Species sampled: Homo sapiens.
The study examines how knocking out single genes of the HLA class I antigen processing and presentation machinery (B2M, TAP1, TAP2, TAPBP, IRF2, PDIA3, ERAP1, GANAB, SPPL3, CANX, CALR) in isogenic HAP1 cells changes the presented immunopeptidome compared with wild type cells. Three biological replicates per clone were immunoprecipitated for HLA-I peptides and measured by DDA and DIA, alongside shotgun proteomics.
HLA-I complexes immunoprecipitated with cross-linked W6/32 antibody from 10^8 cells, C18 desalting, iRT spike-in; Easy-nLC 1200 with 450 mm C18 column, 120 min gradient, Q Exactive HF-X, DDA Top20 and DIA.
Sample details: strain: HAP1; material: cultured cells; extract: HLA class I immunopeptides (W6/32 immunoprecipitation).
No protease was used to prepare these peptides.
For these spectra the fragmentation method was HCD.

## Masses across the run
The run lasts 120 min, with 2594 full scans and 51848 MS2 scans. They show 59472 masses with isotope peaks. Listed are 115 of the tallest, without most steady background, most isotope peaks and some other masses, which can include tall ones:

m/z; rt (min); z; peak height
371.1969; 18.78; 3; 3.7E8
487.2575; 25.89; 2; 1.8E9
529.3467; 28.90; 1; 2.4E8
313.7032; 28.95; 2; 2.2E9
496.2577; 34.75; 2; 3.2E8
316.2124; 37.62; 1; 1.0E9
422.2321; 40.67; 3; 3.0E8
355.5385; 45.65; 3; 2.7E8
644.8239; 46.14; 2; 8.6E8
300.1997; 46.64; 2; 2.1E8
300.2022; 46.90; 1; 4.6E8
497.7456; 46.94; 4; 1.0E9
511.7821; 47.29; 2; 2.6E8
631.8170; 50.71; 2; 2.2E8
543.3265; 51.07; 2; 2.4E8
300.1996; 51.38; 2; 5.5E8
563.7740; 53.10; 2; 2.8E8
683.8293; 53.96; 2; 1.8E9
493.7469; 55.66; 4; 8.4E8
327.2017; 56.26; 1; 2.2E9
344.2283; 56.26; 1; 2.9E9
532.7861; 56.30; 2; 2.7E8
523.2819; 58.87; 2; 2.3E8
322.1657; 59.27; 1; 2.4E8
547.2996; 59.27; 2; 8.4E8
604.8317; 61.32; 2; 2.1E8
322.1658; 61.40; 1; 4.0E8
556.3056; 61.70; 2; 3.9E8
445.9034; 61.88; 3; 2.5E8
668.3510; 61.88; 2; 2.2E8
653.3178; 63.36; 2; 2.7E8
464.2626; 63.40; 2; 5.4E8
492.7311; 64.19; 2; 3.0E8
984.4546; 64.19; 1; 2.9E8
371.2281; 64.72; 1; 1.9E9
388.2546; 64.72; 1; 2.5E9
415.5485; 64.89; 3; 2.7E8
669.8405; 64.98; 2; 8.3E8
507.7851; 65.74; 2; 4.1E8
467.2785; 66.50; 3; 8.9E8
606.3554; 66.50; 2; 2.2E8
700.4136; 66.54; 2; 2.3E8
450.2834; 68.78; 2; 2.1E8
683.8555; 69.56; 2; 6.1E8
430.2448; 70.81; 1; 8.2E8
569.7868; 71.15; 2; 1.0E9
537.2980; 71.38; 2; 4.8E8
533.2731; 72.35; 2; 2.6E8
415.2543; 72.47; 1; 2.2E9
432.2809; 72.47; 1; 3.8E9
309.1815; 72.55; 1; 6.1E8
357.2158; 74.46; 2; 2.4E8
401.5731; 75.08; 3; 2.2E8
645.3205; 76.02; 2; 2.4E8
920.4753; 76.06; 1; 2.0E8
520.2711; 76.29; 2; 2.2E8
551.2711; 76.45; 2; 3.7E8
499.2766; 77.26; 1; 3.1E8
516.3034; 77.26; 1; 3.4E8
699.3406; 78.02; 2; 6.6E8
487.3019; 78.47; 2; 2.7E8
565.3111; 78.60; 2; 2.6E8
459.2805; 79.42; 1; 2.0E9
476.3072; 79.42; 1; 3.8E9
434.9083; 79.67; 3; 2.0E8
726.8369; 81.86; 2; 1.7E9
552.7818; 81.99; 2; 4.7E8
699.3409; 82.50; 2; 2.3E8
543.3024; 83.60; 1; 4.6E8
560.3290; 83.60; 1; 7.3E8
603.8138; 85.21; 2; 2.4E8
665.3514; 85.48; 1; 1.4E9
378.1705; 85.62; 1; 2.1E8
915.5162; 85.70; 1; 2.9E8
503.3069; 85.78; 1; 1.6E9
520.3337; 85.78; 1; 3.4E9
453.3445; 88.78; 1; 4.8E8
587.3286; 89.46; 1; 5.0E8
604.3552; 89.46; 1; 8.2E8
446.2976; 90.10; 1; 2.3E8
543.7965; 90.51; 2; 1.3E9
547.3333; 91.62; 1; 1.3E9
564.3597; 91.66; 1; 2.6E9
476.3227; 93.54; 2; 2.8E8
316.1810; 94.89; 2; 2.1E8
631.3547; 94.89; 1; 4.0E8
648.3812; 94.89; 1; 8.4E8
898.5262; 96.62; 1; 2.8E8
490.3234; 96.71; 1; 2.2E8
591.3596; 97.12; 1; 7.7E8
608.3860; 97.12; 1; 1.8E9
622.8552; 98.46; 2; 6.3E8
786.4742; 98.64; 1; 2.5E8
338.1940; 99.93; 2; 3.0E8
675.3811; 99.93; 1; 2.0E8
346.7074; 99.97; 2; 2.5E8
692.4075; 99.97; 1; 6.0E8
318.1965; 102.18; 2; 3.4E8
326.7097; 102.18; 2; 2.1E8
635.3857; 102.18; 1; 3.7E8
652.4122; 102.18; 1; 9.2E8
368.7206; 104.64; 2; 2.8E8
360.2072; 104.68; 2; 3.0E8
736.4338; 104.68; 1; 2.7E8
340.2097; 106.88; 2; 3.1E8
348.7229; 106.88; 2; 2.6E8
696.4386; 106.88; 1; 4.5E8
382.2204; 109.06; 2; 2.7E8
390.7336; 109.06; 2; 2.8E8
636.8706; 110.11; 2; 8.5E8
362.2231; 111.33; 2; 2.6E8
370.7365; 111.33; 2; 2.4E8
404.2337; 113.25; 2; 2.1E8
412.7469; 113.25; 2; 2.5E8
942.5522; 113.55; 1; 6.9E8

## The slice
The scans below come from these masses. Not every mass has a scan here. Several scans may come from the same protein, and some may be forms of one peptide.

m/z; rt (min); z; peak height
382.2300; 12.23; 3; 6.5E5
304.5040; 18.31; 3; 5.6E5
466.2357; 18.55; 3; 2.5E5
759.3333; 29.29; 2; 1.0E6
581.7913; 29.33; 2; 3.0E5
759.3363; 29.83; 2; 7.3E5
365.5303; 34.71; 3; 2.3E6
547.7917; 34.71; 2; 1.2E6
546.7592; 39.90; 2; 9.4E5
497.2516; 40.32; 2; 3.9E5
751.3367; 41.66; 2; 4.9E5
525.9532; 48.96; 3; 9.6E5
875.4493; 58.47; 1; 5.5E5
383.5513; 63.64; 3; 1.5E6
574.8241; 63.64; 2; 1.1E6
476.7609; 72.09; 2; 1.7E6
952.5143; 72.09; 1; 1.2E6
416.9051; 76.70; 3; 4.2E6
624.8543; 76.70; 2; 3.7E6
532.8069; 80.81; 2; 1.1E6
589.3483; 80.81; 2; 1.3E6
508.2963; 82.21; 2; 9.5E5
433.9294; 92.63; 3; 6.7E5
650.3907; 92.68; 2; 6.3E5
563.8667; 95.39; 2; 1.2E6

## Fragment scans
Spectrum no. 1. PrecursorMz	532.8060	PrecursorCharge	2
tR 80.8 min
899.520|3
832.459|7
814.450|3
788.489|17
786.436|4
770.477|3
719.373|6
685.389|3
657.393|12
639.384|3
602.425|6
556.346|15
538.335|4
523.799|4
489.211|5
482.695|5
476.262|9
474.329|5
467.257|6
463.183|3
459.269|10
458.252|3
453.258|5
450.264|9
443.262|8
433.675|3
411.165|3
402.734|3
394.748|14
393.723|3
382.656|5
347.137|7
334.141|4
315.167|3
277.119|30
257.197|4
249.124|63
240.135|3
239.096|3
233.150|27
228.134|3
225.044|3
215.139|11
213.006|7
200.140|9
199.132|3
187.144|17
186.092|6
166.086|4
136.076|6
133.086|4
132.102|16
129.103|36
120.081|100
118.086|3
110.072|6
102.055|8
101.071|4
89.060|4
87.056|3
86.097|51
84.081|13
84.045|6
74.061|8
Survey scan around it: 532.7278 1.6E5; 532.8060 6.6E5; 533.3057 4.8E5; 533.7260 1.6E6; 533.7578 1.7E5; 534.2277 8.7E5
What it could be:
1. FEGEKKITI (99%)
Peak identities: 120.081 Imm-F, 249.124 a2, 86.097 Imm-L/I, 277.119 b2, 233.150 y2, 788.489 y7, 132.102 y1, 394.748 y7++, 84.081 Imm-K-NH3, 215.139 y2-H2O, 459.269 y8++, 450.264 y8-H2O++, 74.061 Imm-T, 102.055 Imm-E, 443.262 internal GEKK, 832.459 b7, 602.425 y5, 467.257 b8++, 84.045 Imm-E-H2O, 719.373 b6, 474.329 y4, 334.141 b3, 523.799 p-H2O++, 257.197 internal KK, 770.477 y7-H2O, 458.252 b8-H2O++, 463.183 b4, 315.167 internal GEK, 899.520 y8-H2O, 814.450 b7-H2O

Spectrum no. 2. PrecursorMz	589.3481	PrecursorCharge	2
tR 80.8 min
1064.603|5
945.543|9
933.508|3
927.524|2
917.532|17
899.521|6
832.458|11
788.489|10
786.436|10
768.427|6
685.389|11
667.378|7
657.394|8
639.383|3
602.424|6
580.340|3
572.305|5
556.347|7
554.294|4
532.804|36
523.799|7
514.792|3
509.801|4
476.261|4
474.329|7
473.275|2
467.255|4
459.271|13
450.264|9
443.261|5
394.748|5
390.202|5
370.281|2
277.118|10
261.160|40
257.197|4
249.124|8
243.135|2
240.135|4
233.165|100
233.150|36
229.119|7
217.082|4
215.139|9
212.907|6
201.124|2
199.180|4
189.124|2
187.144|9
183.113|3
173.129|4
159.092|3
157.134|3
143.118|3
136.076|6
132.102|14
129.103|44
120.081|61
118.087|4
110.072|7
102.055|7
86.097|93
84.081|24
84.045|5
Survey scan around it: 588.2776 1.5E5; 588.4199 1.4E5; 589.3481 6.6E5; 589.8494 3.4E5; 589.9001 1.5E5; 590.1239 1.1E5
Against scan 1, the neutral mass is about 113.08 Da heavier. Recurring here: scan 1's y1, y2, y4, y5, y7, y7++ and y8++. Shifted by that mass, divided by the ion's charge: scan 1's b2 to 390.202 (b3 here), b6 to 832.458 (b7 here), b7 to 945.543 (b8 here), b8++ to 523.799 (b9++ here).
What it could be:
1. LFEGEKKITI (99%)
Peak identities: 233.165 a2, 86.097 Imm-L/I, 120.081 Imm-F, 261.160 b2, 233.150 y2, 532.804 y9++, 84.081 Imm-K-NH3, 917.532 y8, 132.102 y1, 459.271 y8++, 832.458 b7, 788.489 y7, 277.118 internal FE, 215.139 y2-H2O, 945.543 b8, 450.264 y8-H2O++, 249.124 internal FE-CO, 523.799 b9++, 474.329 y4, 102.055 Imm-E, 899.521 y8-H2O, 602.424 y5, 84.045 Imm-E-H2O, 390.202 b3, 1064.603 y9, 443.261 internal GEKK, 394.748 y7++, 257.197 internal KK, 580.340 p-H2O++, 514.792 b9-H2O++, 370.281 internal KKI, 473.275 b8++, 927.524 b8-H2O

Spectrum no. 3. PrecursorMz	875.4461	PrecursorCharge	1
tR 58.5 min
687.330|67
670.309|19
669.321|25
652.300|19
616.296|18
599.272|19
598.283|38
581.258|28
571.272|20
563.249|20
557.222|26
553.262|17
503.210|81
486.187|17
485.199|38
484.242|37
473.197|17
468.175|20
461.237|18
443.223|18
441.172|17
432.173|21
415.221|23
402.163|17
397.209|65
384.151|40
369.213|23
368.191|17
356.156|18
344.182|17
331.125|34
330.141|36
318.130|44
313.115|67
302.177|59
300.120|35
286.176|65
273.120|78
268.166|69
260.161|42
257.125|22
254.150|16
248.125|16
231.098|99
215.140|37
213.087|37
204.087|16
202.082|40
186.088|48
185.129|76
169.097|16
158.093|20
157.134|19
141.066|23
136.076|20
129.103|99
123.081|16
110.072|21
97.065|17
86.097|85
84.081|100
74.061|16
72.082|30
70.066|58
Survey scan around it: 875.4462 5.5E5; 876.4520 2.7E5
What it could be:
1. ALTESNAGL (90%)
Peak identities: 86.097 Imm-L/I, 273.120 internal SNA, 185.129 b2, 687.330 b7, 313.115 internal ESN-H2O, 286.176 b3, 397.209 b4-H2O, 318.130 internal TES, 260.161 y3, 598.283 b6-H2O, 484.242 b5-H2O, 330.141 internal SNAG, 300.120 internal TES-H2O, 331.125 internal ESN, 669.321 b7-H2O, 415.221 b4, 432.173 internal TESN, 599.272 b6-NH3, 670.309 b7-NH3, 157.134 a2, 461.237 y5, 443.223 y5-H2O, 616.296 b6, 344.182 internal LTE, 402.163 internal ESNA, 74.061 Imm-T

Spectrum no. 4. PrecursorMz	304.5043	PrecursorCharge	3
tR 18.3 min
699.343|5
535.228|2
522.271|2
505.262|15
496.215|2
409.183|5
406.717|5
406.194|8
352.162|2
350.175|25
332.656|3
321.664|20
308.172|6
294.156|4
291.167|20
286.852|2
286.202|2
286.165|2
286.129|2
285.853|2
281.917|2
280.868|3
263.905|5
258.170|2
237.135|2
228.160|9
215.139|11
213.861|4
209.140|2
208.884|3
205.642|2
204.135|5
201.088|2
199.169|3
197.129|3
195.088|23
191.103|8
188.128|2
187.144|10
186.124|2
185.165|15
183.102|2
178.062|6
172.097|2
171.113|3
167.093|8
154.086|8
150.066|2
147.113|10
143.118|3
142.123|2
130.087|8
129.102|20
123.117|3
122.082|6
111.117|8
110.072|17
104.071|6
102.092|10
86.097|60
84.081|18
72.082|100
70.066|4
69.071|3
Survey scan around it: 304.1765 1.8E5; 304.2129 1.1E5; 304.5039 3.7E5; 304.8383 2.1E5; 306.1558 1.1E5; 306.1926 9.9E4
What it could be:
1. VIGHVDSGK (99%)
Peak identities: 72.082 Imm-V, 86.097 Imm-L/I, 350.175 y7++, 195.088 y4-NH3++, 291.167 y3, 129.102 y1-H2O, 321.664 y6++, 84.081 Imm-K-NH3, 110.072 Imm-H, 505.262 y5, 185.165 a2, 147.113 y1, 130.087 y1-NH3, 406.194 y4, 308.172 internal IGH, 406.717 y8++, 699.343 y7, 204.135 y2, 409.183 internal GHVD, 294.156 internal GHV, 143.118 internal IG-CO, 171.113 internal IG, 237.135 internal HV, 209.140 internal HV-CO, 186.124 y2-H2O, 352.162 internal HVD

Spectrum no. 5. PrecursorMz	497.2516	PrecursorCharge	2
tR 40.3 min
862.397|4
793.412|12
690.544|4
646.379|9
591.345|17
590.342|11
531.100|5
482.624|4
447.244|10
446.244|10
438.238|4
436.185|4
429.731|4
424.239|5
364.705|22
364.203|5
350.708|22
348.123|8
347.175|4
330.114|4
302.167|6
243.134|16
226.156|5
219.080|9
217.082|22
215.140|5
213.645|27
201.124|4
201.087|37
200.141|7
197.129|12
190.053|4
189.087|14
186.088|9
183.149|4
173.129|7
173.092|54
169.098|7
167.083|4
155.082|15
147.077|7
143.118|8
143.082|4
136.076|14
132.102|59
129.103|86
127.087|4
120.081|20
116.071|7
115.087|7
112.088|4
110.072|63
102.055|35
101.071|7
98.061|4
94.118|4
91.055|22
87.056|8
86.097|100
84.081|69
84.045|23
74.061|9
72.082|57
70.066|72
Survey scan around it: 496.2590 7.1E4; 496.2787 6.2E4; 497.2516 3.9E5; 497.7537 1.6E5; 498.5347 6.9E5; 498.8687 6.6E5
What it could be:
1. AEM[Oxidation]AKVSEI (98%)
Peak identities: 86.097 Imm-L/I, 84.081 Imm-K-NH3, 132.102 y1, 72.082 Imm-V, 173.092 a2, 201.087 b2, 102.055 Imm-E, 84.045 Imm-E-H2O, 243.134 y2-H2O, 793.412 y7, 447.244 y4, 446.244 internal M[Oxidation]AKV, 646.379 y6, 348.123 b3, 347.175 internal M[Oxidation]AK, 862.397 b8, 330.114 b3-H2O

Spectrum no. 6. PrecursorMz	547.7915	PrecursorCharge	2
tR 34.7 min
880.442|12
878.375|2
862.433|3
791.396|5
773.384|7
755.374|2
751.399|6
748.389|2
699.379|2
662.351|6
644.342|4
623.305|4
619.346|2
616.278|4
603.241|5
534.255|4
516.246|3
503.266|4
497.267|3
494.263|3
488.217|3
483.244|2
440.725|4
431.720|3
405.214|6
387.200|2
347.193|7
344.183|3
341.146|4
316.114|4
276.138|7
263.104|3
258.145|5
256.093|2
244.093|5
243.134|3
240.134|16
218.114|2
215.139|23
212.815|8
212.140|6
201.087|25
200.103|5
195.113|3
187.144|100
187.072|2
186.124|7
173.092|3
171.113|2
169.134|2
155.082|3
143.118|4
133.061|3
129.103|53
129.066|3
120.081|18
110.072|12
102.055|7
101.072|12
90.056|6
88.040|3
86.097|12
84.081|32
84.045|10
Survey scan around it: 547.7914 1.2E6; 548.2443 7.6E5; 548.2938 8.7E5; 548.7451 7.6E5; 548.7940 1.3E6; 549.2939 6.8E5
What it could be:
1. TIEKFEKEA (99%)
Peak identities: 187.144 a2, 84.081 Imm-K-NH3, 201.087 y2-H2O, 215.139 b2, 120.081 Imm-F, 240.134 internal EK-H2O, 86.097 Imm-L/I, 880.442 y7, 84.045 Imm-E-H2O, 102.055 Imm-E, 347.193 y3, 405.214 internal EKF, 90.056 y1, 751.399 y6, 258.145 internal EK, 623.305 y5, 534.255 internal EKFE, 503.266 b8++, 440.725 y7++, 431.720 y7-H2O++, 494.263 b8-H2O++, 862.433 y7-H2O, 497.267 y8++, 344.183 b3, 243.134 internal IE, 387.200 internal EKF-H2O, 619.346 b5, 748.389 b6

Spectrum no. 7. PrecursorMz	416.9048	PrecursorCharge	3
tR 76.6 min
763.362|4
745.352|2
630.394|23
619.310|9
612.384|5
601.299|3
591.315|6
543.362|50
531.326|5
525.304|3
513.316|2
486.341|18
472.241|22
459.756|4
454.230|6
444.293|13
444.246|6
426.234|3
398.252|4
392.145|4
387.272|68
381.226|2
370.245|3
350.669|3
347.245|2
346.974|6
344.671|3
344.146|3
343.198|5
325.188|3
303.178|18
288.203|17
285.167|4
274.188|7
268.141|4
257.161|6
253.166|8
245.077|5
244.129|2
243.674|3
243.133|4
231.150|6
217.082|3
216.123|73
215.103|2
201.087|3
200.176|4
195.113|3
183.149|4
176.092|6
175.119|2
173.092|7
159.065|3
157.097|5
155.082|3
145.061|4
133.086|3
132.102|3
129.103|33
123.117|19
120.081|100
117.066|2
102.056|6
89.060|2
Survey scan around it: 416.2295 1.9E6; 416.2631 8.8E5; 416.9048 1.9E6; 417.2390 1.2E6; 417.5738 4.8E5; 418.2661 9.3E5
What it could be:
1. KVDEFSGVLRV (99%)
Peak identities: 120.081 Imm-F, 387.272 y3, 543.362 y5, 129.103 internal GV-CO, 630.394 y6, 472.241 b4, 486.341 y4, 619.310 b5, 274.188 y2, 102.056 Imm-E, 444.246 a4, 454.230 b4-H2O, 257.161 y2-NH3, 591.315 a5, 157.097 internal GV, 343.198 b3, 245.077 internal DE, 612.384 y6-H2O, 763.362 b7, 200.176 a2, 145.061 internal SG, 392.145 internal DEF, 370.245 y3-NH3, 601.299 b5-H2O, 243.674 y4++, 217.082 internal DE-CO, 344.671 b6-H2O++, 325.188 b3-H2O, 344.146 internal VDE, 244.129 internal SGV, 117.066 internal SG-CO, 215.103 internal VD, 745.352 b7-H2O

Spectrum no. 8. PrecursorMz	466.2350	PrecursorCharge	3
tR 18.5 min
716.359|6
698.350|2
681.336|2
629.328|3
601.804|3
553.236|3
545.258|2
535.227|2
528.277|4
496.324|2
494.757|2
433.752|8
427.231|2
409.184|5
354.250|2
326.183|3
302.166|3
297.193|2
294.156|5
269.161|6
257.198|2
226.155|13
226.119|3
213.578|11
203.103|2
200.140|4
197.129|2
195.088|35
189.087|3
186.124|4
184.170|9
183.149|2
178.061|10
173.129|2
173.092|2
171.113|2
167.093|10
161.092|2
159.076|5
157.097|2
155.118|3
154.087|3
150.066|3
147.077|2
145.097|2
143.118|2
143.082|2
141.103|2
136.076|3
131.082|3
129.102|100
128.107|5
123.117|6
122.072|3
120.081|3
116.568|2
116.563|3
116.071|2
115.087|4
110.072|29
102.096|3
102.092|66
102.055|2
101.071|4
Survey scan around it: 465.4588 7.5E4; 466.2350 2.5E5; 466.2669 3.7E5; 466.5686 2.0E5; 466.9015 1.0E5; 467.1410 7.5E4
What it could be:
1. GHVDSGKSTTTGHL (99%)
Peak identities: 195.088 b2, 110.072 Imm-H, 167.093 a2, 269.161 y2, 716.359 y7, 294.156 b3, 409.184 b4, 528.277 y5, 553.236 b6, 601.804 y12++, 326.183 y3, 629.328 y6, 494.757 y10++, 427.231 y4, 681.336 b7, 535.227 b6-H2O, 698.350 y7-H2O

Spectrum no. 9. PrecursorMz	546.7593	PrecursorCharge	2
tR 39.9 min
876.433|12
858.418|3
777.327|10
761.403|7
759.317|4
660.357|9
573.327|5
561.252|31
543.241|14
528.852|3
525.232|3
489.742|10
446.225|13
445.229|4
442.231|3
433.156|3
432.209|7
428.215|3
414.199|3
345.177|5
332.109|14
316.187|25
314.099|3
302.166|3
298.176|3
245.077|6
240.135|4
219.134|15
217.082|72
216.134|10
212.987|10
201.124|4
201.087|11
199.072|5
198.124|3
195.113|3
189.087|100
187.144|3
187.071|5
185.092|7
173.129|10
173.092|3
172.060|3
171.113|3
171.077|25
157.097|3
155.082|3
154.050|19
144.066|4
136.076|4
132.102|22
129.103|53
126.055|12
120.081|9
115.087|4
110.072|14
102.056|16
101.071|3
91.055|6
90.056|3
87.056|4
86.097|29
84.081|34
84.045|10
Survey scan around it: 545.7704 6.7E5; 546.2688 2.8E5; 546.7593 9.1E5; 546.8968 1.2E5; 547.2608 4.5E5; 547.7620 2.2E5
What it could be:
1. SEDTSKEPSL (99%)
Peak identities: 189.087 a2, 217.082 b2, 84.081 Imm-K-NH3, 86.097 Imm-L/I, 316.187 y3, 132.102 y1, 102.056 Imm-E, 219.134 y2, 332.109 b3, 446.225 internal TSKE, 876.433 y8, 84.045 Imm-E-H2O, 216.134 internal SK, 777.327 b7, 660.357 y6, 761.403 y7, 432.209 internal DTSK, 185.092 internal PS, 245.077 internal ED, 199.072 b2-H2O, 573.327 y5, 345.177 internal SKE, 445.229 y4, 759.317 b7-H2O, 201.124 y2-H2O, 433.156 b4, 314.099 b3-H2O, 858.418 y8-H2O, 298.176 y3-H2O, 198.124 internal SK-H2O, 157.097 internal PS-CO, 442.231 internal SKEP

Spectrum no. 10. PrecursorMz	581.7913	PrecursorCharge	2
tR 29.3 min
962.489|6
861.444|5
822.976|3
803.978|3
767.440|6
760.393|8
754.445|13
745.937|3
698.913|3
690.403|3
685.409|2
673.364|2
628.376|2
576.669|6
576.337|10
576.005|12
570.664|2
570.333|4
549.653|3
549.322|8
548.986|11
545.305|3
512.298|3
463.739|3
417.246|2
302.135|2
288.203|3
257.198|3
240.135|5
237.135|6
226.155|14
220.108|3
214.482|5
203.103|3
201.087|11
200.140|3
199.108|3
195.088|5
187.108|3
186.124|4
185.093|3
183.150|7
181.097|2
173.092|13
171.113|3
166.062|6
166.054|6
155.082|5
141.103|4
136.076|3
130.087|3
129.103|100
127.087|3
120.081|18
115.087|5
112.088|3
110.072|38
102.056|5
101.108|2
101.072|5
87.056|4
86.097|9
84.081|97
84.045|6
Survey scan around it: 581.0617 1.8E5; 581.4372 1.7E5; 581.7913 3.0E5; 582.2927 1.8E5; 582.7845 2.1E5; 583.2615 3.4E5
What it could be:
1. AETTSQQERL (90%)
Peak identities: 173.092 a2, 201.087 b2, 86.097 Imm-L/I, 760.393 y6, 84.045 Imm-E-H2O, 962.489 y8, 102.056 Imm-E, 861.444 y7, 101.072 Imm-Q, 545.305 y4, 288.203 y2, 112.088 Imm-R-NH3, 417.246 y3, 302.135 b3, 673.364 y5

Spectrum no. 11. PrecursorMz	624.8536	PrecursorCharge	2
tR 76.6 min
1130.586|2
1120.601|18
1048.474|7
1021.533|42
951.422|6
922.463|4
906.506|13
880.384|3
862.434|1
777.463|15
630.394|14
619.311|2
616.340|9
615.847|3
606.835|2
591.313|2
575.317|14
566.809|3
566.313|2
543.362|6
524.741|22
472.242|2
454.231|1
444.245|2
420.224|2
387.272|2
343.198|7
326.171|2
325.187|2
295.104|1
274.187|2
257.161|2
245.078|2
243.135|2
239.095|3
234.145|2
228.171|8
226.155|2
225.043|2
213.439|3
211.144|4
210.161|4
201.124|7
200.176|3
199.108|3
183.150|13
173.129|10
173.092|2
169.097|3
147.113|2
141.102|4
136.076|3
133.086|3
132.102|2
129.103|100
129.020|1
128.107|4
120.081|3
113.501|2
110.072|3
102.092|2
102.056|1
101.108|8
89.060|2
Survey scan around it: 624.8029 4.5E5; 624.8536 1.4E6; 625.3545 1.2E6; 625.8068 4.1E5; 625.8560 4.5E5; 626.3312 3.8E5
The same neutral mass as scan 7, in a different charge state and at about the same time. Recurring here: that scan's b3, b4, b5, y2, y3, y5 and y6.
What it could be:
1. KVDEFSGVLRV (99%)
Peak identities: 1021.533 y9, 1120.601 y10, 777.463 y7, 630.394 y6, 906.506 y8, 616.340 p-NH3++, 101.108 a1, 228.171 b2, 343.198 b3, 543.362 y5, 211.144 b2-NH3, 210.161 b2-H2O, 200.176 a2, 120.081 Imm-F, 615.847 p-H2O++, 472.242 b4, 326.171 b3-NH3, 566.313 b10++, 325.187 b3-H2O, 387.272 y3, 274.187 y2, 257.161 y2-NH3, 444.245 a4, 619.311 b5, 591.313 a5, 245.078 internal DE, 102.056 Imm-E, 454.231 b4-H2O, 862.434 b8

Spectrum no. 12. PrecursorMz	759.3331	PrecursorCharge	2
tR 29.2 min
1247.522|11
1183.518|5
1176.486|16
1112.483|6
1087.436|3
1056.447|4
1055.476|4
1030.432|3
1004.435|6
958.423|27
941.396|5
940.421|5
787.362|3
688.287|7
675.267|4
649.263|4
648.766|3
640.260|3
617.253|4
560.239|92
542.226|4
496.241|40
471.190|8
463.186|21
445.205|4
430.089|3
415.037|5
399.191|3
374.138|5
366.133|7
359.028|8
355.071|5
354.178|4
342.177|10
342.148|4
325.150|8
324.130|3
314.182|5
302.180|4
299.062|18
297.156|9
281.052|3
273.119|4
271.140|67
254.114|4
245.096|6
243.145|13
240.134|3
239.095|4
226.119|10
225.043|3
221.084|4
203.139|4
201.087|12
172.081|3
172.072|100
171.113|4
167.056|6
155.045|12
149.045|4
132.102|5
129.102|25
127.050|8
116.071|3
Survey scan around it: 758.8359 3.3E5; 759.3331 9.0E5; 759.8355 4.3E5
What it could be:
1. GNVAGDSKNDPPM[Oxidation]EA (99%)
Peak identities: 172.072 b2, 560.239 y5, 271.140 b3, 496.241 y5-CH4SO, 958.423 b10, 463.186 y4, 1176.486 y11, 243.145 a3, 155.045 b2-NH3, 201.087 y2-H2O, 1247.522 y12, 342.177 b4, 471.190 internal PPM[Oxidation]E, 325.150 b4-NH3, 366.133 y3, 1004.435 y9, 245.096 internal PM[Oxidation], 1112.483 y11-CH4SO, 941.396 b10-NH3, 314.182 a4, 374.138 internal PM[Oxidation]E, 1183.518 y12-CH4SO, 940.421 b10-H2O, 254.114 b3-NH3, 445.205 internal DSKN, 342.148 internal PPM[Oxidation], 675.267 y6, 542.226 y5-H2O, 171.113 internal VA, 1055.476 b11, 399.191 y4-CH4SO

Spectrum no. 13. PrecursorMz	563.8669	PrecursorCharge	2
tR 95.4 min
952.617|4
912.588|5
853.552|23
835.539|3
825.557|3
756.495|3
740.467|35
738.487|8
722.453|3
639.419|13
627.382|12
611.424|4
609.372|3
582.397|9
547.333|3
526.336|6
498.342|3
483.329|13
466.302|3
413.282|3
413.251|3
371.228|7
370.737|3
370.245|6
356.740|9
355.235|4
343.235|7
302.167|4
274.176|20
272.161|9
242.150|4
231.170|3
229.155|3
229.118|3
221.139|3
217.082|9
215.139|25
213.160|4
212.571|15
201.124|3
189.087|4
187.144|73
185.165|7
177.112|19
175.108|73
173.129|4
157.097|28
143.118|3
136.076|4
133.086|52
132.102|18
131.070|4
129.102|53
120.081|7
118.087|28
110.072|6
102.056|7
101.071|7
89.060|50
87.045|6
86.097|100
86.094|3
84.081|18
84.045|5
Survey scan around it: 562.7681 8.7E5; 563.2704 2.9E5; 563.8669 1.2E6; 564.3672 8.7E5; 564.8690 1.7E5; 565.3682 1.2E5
What it could be:
1. TLGVKQLIVGV (99%)
Peak identities: 86.097 Imm-L/I, 175.108 y2, 187.144 a2, 740.467 b7, 118.087 y1, 157.097 y2-H2O, 215.139 b2, 853.552 b8, 274.176 y3, 84.081 Imm-K-NH3, 483.329 internal KQLI, 627.382 b6, 272.161 b3, 185.165 internal IV-CO, 101.071 Imm-Q, 343.235 a4, 371.228 b4, 370.245 internal KQL, 84.045 Imm-Q-NH3, 912.588 y9, 213.160 internal IV, 242.150 internal QL, 355.235 internal QLI, 952.617 b9, 609.372 b6-H2O, 370.737 b7++, 756.495 y7, 835.539 b8-H2O, 722.453 b7-H2O, 413.251 internal GVKQ, 825.557 a8

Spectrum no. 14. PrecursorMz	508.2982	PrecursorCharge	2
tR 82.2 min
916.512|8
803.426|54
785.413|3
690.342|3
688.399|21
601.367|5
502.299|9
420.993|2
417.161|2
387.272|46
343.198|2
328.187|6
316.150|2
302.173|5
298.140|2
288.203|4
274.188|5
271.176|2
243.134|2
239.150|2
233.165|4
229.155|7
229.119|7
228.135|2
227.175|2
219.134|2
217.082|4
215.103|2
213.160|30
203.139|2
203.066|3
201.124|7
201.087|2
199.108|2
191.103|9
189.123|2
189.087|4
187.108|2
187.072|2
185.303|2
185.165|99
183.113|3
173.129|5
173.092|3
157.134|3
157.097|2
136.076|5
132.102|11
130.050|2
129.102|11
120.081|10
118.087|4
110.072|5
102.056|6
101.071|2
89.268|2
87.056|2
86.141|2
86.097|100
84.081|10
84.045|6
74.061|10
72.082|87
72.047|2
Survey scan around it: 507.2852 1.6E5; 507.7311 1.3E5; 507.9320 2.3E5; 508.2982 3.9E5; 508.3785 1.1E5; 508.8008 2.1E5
What it could be:
1. VLDSVDVRL (90%)
Peak identities: 86.097 Imm-L/I, 185.165 a2, 72.082 Imm-V, 803.426 y7, 387.272 y3, 213.160 b2, 688.399 y6, 132.102 y1, 502.299 y4, 916.512 y8, 229.119 internal LD, 201.124 internal LD-CO, 328.187 b3, 601.367 y5, 288.203 y2, 203.066 internal DS, 785.413 y7-H2O, 417.161 internal DSVD, 271.176 y2-NH3, 298.140 internal LDS-H2O, 316.150 internal LDS, 187.108 internal SV, 215.103 internal VD

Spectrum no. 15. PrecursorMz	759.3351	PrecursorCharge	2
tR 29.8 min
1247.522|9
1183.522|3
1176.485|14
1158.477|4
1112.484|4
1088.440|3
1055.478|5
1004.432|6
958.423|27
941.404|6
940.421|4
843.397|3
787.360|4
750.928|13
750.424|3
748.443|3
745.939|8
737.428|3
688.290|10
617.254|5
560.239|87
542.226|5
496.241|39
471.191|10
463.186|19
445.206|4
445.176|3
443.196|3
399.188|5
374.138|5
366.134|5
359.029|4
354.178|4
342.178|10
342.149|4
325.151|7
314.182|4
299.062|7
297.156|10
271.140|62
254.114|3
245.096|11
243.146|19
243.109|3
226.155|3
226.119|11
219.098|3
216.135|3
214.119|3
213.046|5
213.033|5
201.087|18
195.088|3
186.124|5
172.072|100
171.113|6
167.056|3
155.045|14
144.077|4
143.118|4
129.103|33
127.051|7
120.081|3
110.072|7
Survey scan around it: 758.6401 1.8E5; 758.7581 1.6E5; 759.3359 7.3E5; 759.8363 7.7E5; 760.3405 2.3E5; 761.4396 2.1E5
Same precursor as scan 12. The peaks in common include scan 12's b10, b11, y3, y4, y5, y9, y11 and y12.
What it could be:
1. GNVAGDSKNDPPM[Oxidation]EA (99%)
Peak identities: 172.072 b2, 560.239 y5, 271.140 b3, 496.241 y5-CH4SO, 958.423 b10, 243.146 a3, 463.186 y4, 201.087 y2-H2O, 155.045 b2-NH3, 1176.485 y11, 245.096 internal PM[Oxidation], 342.178 b4, 471.191 internal PPM[Oxidation]E, 1247.522 y12, 325.151 b4-NH3, 941.404 b10-NH3, 1004.432 y9, 171.113 internal VA, 542.226 y5-H2O, 1055.478 b11, 186.124 internal NV-CO, 374.138 internal PM[Oxidation]E, 399.188 y4-CH4SO, 366.134 y3, 1112.484 y11-CH4SO, 940.421 b10-H2O, 445.206 internal DSKN, 314.182 a4, 1158.477 y11-H2O, 144.077 a2, 342.149 internal PPM[Oxidation], 143.118 internal VA-CO, 1183.522 y12-CH4SO, 254.114 b3-NH3, 216.135 internal SK, 219.098 y2, 445.176 y4-H2O, 843.397 b9, 214.119 internal NV

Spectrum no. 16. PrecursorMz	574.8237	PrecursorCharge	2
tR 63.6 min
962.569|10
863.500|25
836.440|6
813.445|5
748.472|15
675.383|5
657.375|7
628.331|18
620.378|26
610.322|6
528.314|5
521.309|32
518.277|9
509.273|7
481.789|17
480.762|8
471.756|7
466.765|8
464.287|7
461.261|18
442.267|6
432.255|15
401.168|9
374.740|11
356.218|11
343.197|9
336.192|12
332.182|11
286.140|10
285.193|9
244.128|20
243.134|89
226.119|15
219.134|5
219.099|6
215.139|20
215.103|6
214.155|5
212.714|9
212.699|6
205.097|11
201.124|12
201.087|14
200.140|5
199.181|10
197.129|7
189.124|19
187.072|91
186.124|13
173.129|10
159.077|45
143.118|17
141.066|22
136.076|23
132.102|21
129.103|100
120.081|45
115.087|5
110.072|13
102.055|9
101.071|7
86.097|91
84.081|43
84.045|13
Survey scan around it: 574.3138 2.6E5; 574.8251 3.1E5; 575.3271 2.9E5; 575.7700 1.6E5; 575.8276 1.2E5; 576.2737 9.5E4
What it could be:
1. GEVDKVGKFGL (99%)
Peak identities: 187.072 b2, 86.097 Imm-L/I, 120.081 Imm-F, 159.077 a2, 84.081 Imm-K-NH3, 521.309 y5, 620.378 y6, 863.500 y8, 132.102 y1, 244.128 internal DK, 189.124 y2, 628.331 b6, 481.789 y9++, 432.255 y8++, 748.472 y7, 84.045 Imm-E-H2O, 186.124 internal GK, 336.192 y3, 205.097 internal FG, 374.740 y7++, 962.569 y9, 286.140 b3, 343.197 internal VDK, 285.193 internal KVG, 401.168 b4, 102.055 Imm-E, 480.762 b9++, 509.273 b10++, 464.287 y4, 471.756 b9-H2O++, 442.267 internal VDKV, 610.322 b6-H2O, 215.103 internal VD, 813.445 b8

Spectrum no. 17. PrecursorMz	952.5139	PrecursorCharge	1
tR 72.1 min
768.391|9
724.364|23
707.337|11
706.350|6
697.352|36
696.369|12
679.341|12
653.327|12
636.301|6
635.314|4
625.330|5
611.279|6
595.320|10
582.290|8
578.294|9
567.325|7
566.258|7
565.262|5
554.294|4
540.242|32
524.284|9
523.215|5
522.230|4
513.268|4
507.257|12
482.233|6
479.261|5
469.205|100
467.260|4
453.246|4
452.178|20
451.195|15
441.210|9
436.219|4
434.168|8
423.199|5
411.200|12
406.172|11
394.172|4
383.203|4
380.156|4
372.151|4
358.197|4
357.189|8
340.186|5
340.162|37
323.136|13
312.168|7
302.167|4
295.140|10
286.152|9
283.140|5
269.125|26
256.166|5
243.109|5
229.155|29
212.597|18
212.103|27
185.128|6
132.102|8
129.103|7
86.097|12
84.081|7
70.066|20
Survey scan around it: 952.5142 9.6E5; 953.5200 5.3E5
What it could be:
1. LAAPNGAEPL (99%)
Peak identities: 469.205 internal PNGAE, 340.162 internal APNG, 697.352 y7, 229.155 y2, 269.125 internal PNG, 724.364 b8, 70.066 Imm-P, 679.341 y7-H2O, 507.257 b6-NH3, 696.369 a8, 86.097 Imm-L/I, 707.337 b8-NH3, 595.320 b7, 524.284 b6, 768.391 y8, 578.294 b7-NH3, 132.102 y1, 582.290 y6-H2O, 567.325 a7, 566.258 internal PNGAEP, 706.350 b8-H2O, 185.128 b2, 256.166 b3, 340.186 y3-H2O, 283.140 internal APN, 243.109 internal NGA, 372.151 internal NGAE, 358.197 y3, 467.260 b5

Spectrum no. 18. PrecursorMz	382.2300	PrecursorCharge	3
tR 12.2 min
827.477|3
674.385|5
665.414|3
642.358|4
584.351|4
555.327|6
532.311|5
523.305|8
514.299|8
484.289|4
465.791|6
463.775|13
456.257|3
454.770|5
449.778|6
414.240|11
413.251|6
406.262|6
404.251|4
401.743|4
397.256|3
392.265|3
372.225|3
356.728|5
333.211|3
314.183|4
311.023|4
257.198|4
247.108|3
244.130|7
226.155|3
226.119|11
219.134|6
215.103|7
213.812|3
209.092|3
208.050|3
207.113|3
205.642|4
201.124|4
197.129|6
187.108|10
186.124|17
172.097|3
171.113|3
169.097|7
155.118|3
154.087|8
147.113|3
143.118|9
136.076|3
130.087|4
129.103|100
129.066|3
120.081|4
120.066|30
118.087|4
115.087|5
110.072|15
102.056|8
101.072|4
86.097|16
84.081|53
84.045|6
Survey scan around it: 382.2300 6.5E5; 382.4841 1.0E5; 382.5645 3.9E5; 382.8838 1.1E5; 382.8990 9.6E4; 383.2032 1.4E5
What it could be:
1. VDKKAAGAGKVT (99%)
Peak identities: 84.081 Imm-K-NH3, 120.066 y1, 463.775 b10++, 187.108 a2, 102.056 y1-H2O, 523.305 y11++, 514.299 y6-H2O, 215.103 b2, 219.134 y2, 465.791 y10++, 532.311 y6, 674.385 y8, 454.770 b10-H2O++, 404.251 y4, 201.124 y2-H2O, 401.743 y9++, 314.183 internal GAGK, 372.225 internal DKK

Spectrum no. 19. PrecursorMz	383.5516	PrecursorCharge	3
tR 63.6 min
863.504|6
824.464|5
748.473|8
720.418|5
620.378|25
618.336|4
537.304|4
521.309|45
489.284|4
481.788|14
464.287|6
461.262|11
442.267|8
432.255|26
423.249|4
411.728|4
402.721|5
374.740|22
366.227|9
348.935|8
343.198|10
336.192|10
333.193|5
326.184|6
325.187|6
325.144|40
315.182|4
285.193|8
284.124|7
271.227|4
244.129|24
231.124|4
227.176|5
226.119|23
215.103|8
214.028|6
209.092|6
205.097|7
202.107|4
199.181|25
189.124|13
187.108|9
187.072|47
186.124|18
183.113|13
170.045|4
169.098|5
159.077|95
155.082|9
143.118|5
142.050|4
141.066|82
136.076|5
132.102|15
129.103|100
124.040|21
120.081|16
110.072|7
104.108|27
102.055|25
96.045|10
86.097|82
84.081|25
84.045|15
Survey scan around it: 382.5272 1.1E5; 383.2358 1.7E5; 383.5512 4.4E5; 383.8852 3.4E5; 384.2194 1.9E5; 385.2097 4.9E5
The same neutral mass as scan 16, in a different charge state and at about the same time. Recurring here: that scan's y4, y5, y6, y7, y7++, y8, y8++ and y9++.
What it could be:
1. GEVDKVGKFGL (99%)
Peak identities: 159.077 a2, 86.097 Imm-L/I, 187.072 b2, 521.309 y5, 432.255 y8++, 620.378 y6, 102.055 Imm-E, 84.081 Imm-K-NH3, 244.129 internal DK, 374.740 y7++, 186.124 internal GK, 120.081 Imm-F, 132.102 y1, 84.045 Imm-E-H2O, 481.788 y9++, 189.124 y2, 343.198 internal VDK, 336.192 y3, 187.108 internal VD-CO, 366.227 y7-NH3++, 748.473 y7, 215.103 internal VD, 442.267 internal VDKV, 285.193 internal KVG, 205.097 internal FG, 863.504 y8, 464.287 y4, 333.193 internal GKF, 423.249 y8-H2O++, 537.304 y10-H2O++

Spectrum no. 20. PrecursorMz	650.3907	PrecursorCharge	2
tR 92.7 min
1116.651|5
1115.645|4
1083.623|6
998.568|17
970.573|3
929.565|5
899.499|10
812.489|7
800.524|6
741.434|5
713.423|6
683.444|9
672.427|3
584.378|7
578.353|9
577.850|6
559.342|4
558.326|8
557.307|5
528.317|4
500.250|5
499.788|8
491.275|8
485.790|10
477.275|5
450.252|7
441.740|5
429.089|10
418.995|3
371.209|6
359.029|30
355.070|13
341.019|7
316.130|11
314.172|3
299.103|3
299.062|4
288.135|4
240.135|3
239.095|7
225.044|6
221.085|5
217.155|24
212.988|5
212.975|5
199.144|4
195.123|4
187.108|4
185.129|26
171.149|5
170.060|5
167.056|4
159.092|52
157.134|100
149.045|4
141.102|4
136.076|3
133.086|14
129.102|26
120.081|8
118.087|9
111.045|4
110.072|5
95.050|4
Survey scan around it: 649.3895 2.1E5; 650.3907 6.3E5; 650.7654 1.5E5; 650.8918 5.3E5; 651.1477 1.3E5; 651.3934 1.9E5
What it could be:
1. AIWEKIKDVVV (99%)
Peak identities: 157.134 a2, 159.092 Imm-W, 185.129 b2, 217.155 y2, 316.130 internal WE, 118.087 y1, 558.326 y9++, 371.209 b3, 800.524 y7, 1083.623 b9, 557.307 internal IWEK, 741.434 b6, 929.565 y8, 500.250 b4, 1116.651 y9 iso1, 199.144 y2-H2O, 1115.645 y9, 288.135 internal WE-CO, 559.342 y5, 672.427 y6, 314.172 internal DVV

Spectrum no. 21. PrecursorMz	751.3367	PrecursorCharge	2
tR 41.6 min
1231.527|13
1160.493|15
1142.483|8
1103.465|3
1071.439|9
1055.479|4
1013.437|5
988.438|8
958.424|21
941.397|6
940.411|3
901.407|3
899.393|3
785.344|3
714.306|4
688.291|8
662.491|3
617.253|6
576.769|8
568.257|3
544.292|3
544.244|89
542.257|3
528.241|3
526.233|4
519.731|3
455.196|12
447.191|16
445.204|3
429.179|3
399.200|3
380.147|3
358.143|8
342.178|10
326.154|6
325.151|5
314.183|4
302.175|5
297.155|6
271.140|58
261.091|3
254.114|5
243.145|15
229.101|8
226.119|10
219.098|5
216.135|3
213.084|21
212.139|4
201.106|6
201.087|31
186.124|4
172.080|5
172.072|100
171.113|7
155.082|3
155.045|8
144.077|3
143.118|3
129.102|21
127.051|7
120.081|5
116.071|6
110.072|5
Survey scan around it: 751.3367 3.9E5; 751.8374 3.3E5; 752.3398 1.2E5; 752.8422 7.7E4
Against scan 12, this peptide measures about 15.99 Da lighter. The peaks in common include scan 12's b2, b3, b4, b10 and b11. Moved by the same mass: scan 12's y4 to 447.191, y5 to 544.244, y9 to 988.438, y11 to 1160.493, y12 to 1231.527.
What it could be:
1. GNVAGDSKNDPPMEA (99%)
Peak identities: 172.072 b2, 544.244 y5, 271.140 b3, 201.087 y2-H2O, 958.424 b10, 447.191 y4, 243.145 a3, 1160.493 y11, 1231.527 y12, 455.196 internal PPME, 342.178 b4, 155.045 b2-NH3, 576.769 b12++, 358.143 internal PME, 988.438 y9, 1142.483 y11-H2O, 229.101 internal PM, 171.113 internal VA, 326.154 internal PPM, 201.106 internal PM-CO, 941.397 b10-NH3, 325.151 b4-NH3, 254.114 b3-NH3, 219.098 y2, 714.306 y14-NH3++, 1055.479 b11, 526.233 y5-H2O, 314.183 a4, 1103.465 y10, 940.411 b10-H2O, 528.241 b11++, 445.204 internal DSKN, 261.091 internal ME, 144.077 a2, 143.118 internal VA-CO, 519.731 b11-NH3++, 399.200 b5, 901.407 y8, 429.179 y4-H2O, 568.257 b12-NH3++, 216.135 internal SK

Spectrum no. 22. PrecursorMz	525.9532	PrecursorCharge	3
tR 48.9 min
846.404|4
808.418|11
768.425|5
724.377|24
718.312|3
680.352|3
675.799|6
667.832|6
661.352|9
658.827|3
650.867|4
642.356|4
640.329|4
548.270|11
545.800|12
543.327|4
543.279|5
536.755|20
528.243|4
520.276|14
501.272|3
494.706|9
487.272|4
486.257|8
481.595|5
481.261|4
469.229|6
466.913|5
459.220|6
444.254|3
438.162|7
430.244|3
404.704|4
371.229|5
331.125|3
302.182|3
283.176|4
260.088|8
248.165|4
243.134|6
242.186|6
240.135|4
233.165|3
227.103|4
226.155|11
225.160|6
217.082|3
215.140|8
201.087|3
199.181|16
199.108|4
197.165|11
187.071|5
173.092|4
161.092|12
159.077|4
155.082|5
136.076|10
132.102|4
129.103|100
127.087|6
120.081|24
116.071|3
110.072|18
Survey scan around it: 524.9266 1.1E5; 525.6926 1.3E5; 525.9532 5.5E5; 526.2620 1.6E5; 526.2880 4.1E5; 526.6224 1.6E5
What it could be:
1. KLEDGPKFLKSGDAA (99%)
Peak identities: 120.081 Imm-F, 724.377 y14++, 520.276 p-NH3+++, 545.800 y11++, 161.092 y2, 808.418 y8, 548.270 y6, 661.352 y7, 260.088 internal SGD, 486.257 b4, 469.229 b4-NH3, 225.160 b2-NH3, 667.832 y13++, 242.186 b2, 543.279 b5, 768.425 b7, 371.229 b3, 283.176 internal GPK, 642.356 b12-NH3++, 640.329 b6, 650.867 b12++, 658.827 y13-H2O++, 430.244 internal GPKF, 331.125 internal SGDA

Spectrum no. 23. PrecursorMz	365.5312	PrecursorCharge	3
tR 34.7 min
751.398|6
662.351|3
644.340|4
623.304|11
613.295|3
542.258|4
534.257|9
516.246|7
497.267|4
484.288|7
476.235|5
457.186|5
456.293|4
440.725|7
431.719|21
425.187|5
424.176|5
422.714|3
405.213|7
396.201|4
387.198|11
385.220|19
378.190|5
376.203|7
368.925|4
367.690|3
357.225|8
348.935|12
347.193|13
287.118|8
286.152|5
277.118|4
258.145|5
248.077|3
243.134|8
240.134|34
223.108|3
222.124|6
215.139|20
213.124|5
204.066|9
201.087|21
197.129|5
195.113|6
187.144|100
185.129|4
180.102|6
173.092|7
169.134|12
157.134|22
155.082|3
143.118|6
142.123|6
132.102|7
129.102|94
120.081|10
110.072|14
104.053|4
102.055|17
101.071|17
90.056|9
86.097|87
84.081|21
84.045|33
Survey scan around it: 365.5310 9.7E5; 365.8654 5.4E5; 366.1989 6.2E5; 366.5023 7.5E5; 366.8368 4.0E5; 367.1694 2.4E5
Same neutral mass as scan 6, in a different charge state and at about the same time. Recurring here: that scan's b2, y1, y3, y5, y6, y7++ and y8++.
What it could be:
1. TIEKFEKEA (99%)
Peak identities: 187.144 a2, 86.097 Imm-L/I, 84.045 Imm-E-H2O, 201.087 y2-H2O, 431.719 y7-H2O++, 84.081 Imm-K-NH3, 215.139 b2, 102.055 Imm-E, 347.193 y3, 623.304 y5, 120.081 Imm-F, 90.056 y1, 534.257 internal EKFE, 376.203 y6++, 405.213 internal EKF, 440.725 y7++, 751.398 y6, 197.129 b2-H2O, 476.235 y4, 497.267 y8++, 367.690 y6-NH3++

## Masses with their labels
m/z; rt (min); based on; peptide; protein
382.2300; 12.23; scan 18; VDKKAAGAGKVT; EEF1A1 (or a close relative)
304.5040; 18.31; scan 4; VIGHVDSGK; EEF1A1 (or a close relative)
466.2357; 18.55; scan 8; GHVDSGKSTTTGHL; EEF1A1 (or a close relative)
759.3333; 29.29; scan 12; GNVAGDSKNDPPM[Oxidation]EA; EEF1A1 (or a close relative)
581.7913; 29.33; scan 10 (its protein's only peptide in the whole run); AETTSQQERL; PALM (rests on one peptide)
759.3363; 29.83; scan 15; GNVAGDSKNDPPM[Oxidation]EA; EEF1A1 (or a close relative)
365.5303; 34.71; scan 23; TIEKFEKEA; EEF1A1 (or a close relative)
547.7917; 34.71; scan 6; TIEKFEKEA; EEF1A1 (or a close relative)
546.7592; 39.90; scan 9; SEDTSKEPSL; TTLL4
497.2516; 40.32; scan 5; AEM[Oxidation]AKVSEI; SACS
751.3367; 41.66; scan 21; GNVAGDSKNDPPMEA; EEF1A1 (or a close relative)
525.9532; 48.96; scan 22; KLEDGPKFLKSGDAA; EEF1A1 (or a close relative)
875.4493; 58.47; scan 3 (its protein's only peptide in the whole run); ALTESNAGL; IGSF1 (rests on one peptide)
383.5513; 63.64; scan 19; GEVDKVGKFGL; SACS
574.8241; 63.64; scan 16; GEVDKVGKFGL; SACS
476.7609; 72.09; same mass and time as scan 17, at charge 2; LAAPNGAEPL; CHST14
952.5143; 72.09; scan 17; LAAPNGAEPL; CHST14
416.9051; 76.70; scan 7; KVDEFSGVLRV; SACS
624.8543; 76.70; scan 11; KVDEFSGVLRV; SACS
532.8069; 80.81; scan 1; FEGEKKITI; POLR2J
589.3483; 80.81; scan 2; LFEGEKKITI; POLR2J
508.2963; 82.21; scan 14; VLDSVDVRL; CHST14
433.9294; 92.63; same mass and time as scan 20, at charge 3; AIWEKIKDVVV; TTLL4
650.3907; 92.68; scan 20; AIWEKIKDVVV; TTLL4
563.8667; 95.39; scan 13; TLGVKQLIVGV; EEF1A1 (or a close relative)

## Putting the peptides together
- Scans 1 and 2: 2 peptides of DNA-directed RNA polymerase II subunit RPB11-a (POLR2J, P52435). These scans cover residues 12-21 of its 117 residues.
- Scans 4, 6, 8, 12, 13, 15, 18, 21, 22 and 23: 7 peptides of Elongation factor 1-alpha 1 (EEF1A1, P68104). These scans cover residues 12-27, 38-46, 142-152, 323-337, 386-400 and 441-452 of its 462 residues. Each could also come from a close relative.
- Scans 5, 7, 11, 16 and 19: 3 peptides of Sacsin (SACS, Q9NZJ4). These scans cover residues 1548-1558, 2084-2094 and 2705-2713 of its 4579 residues.
- Scans 9 and 20: 2 peptides of Tubulin monoglutamylase TTLL4 (TTLL4, Q14679). These scans cover residues 852-862 and 1155-1164 of its 1199 residues.
- Scans 14 and 17: 2 peptides of Carbohydrate sulfotransferase 14 (CHST14, Q8NCH0). These scans cover residues 9-18 and 172-180 of its 376 residues.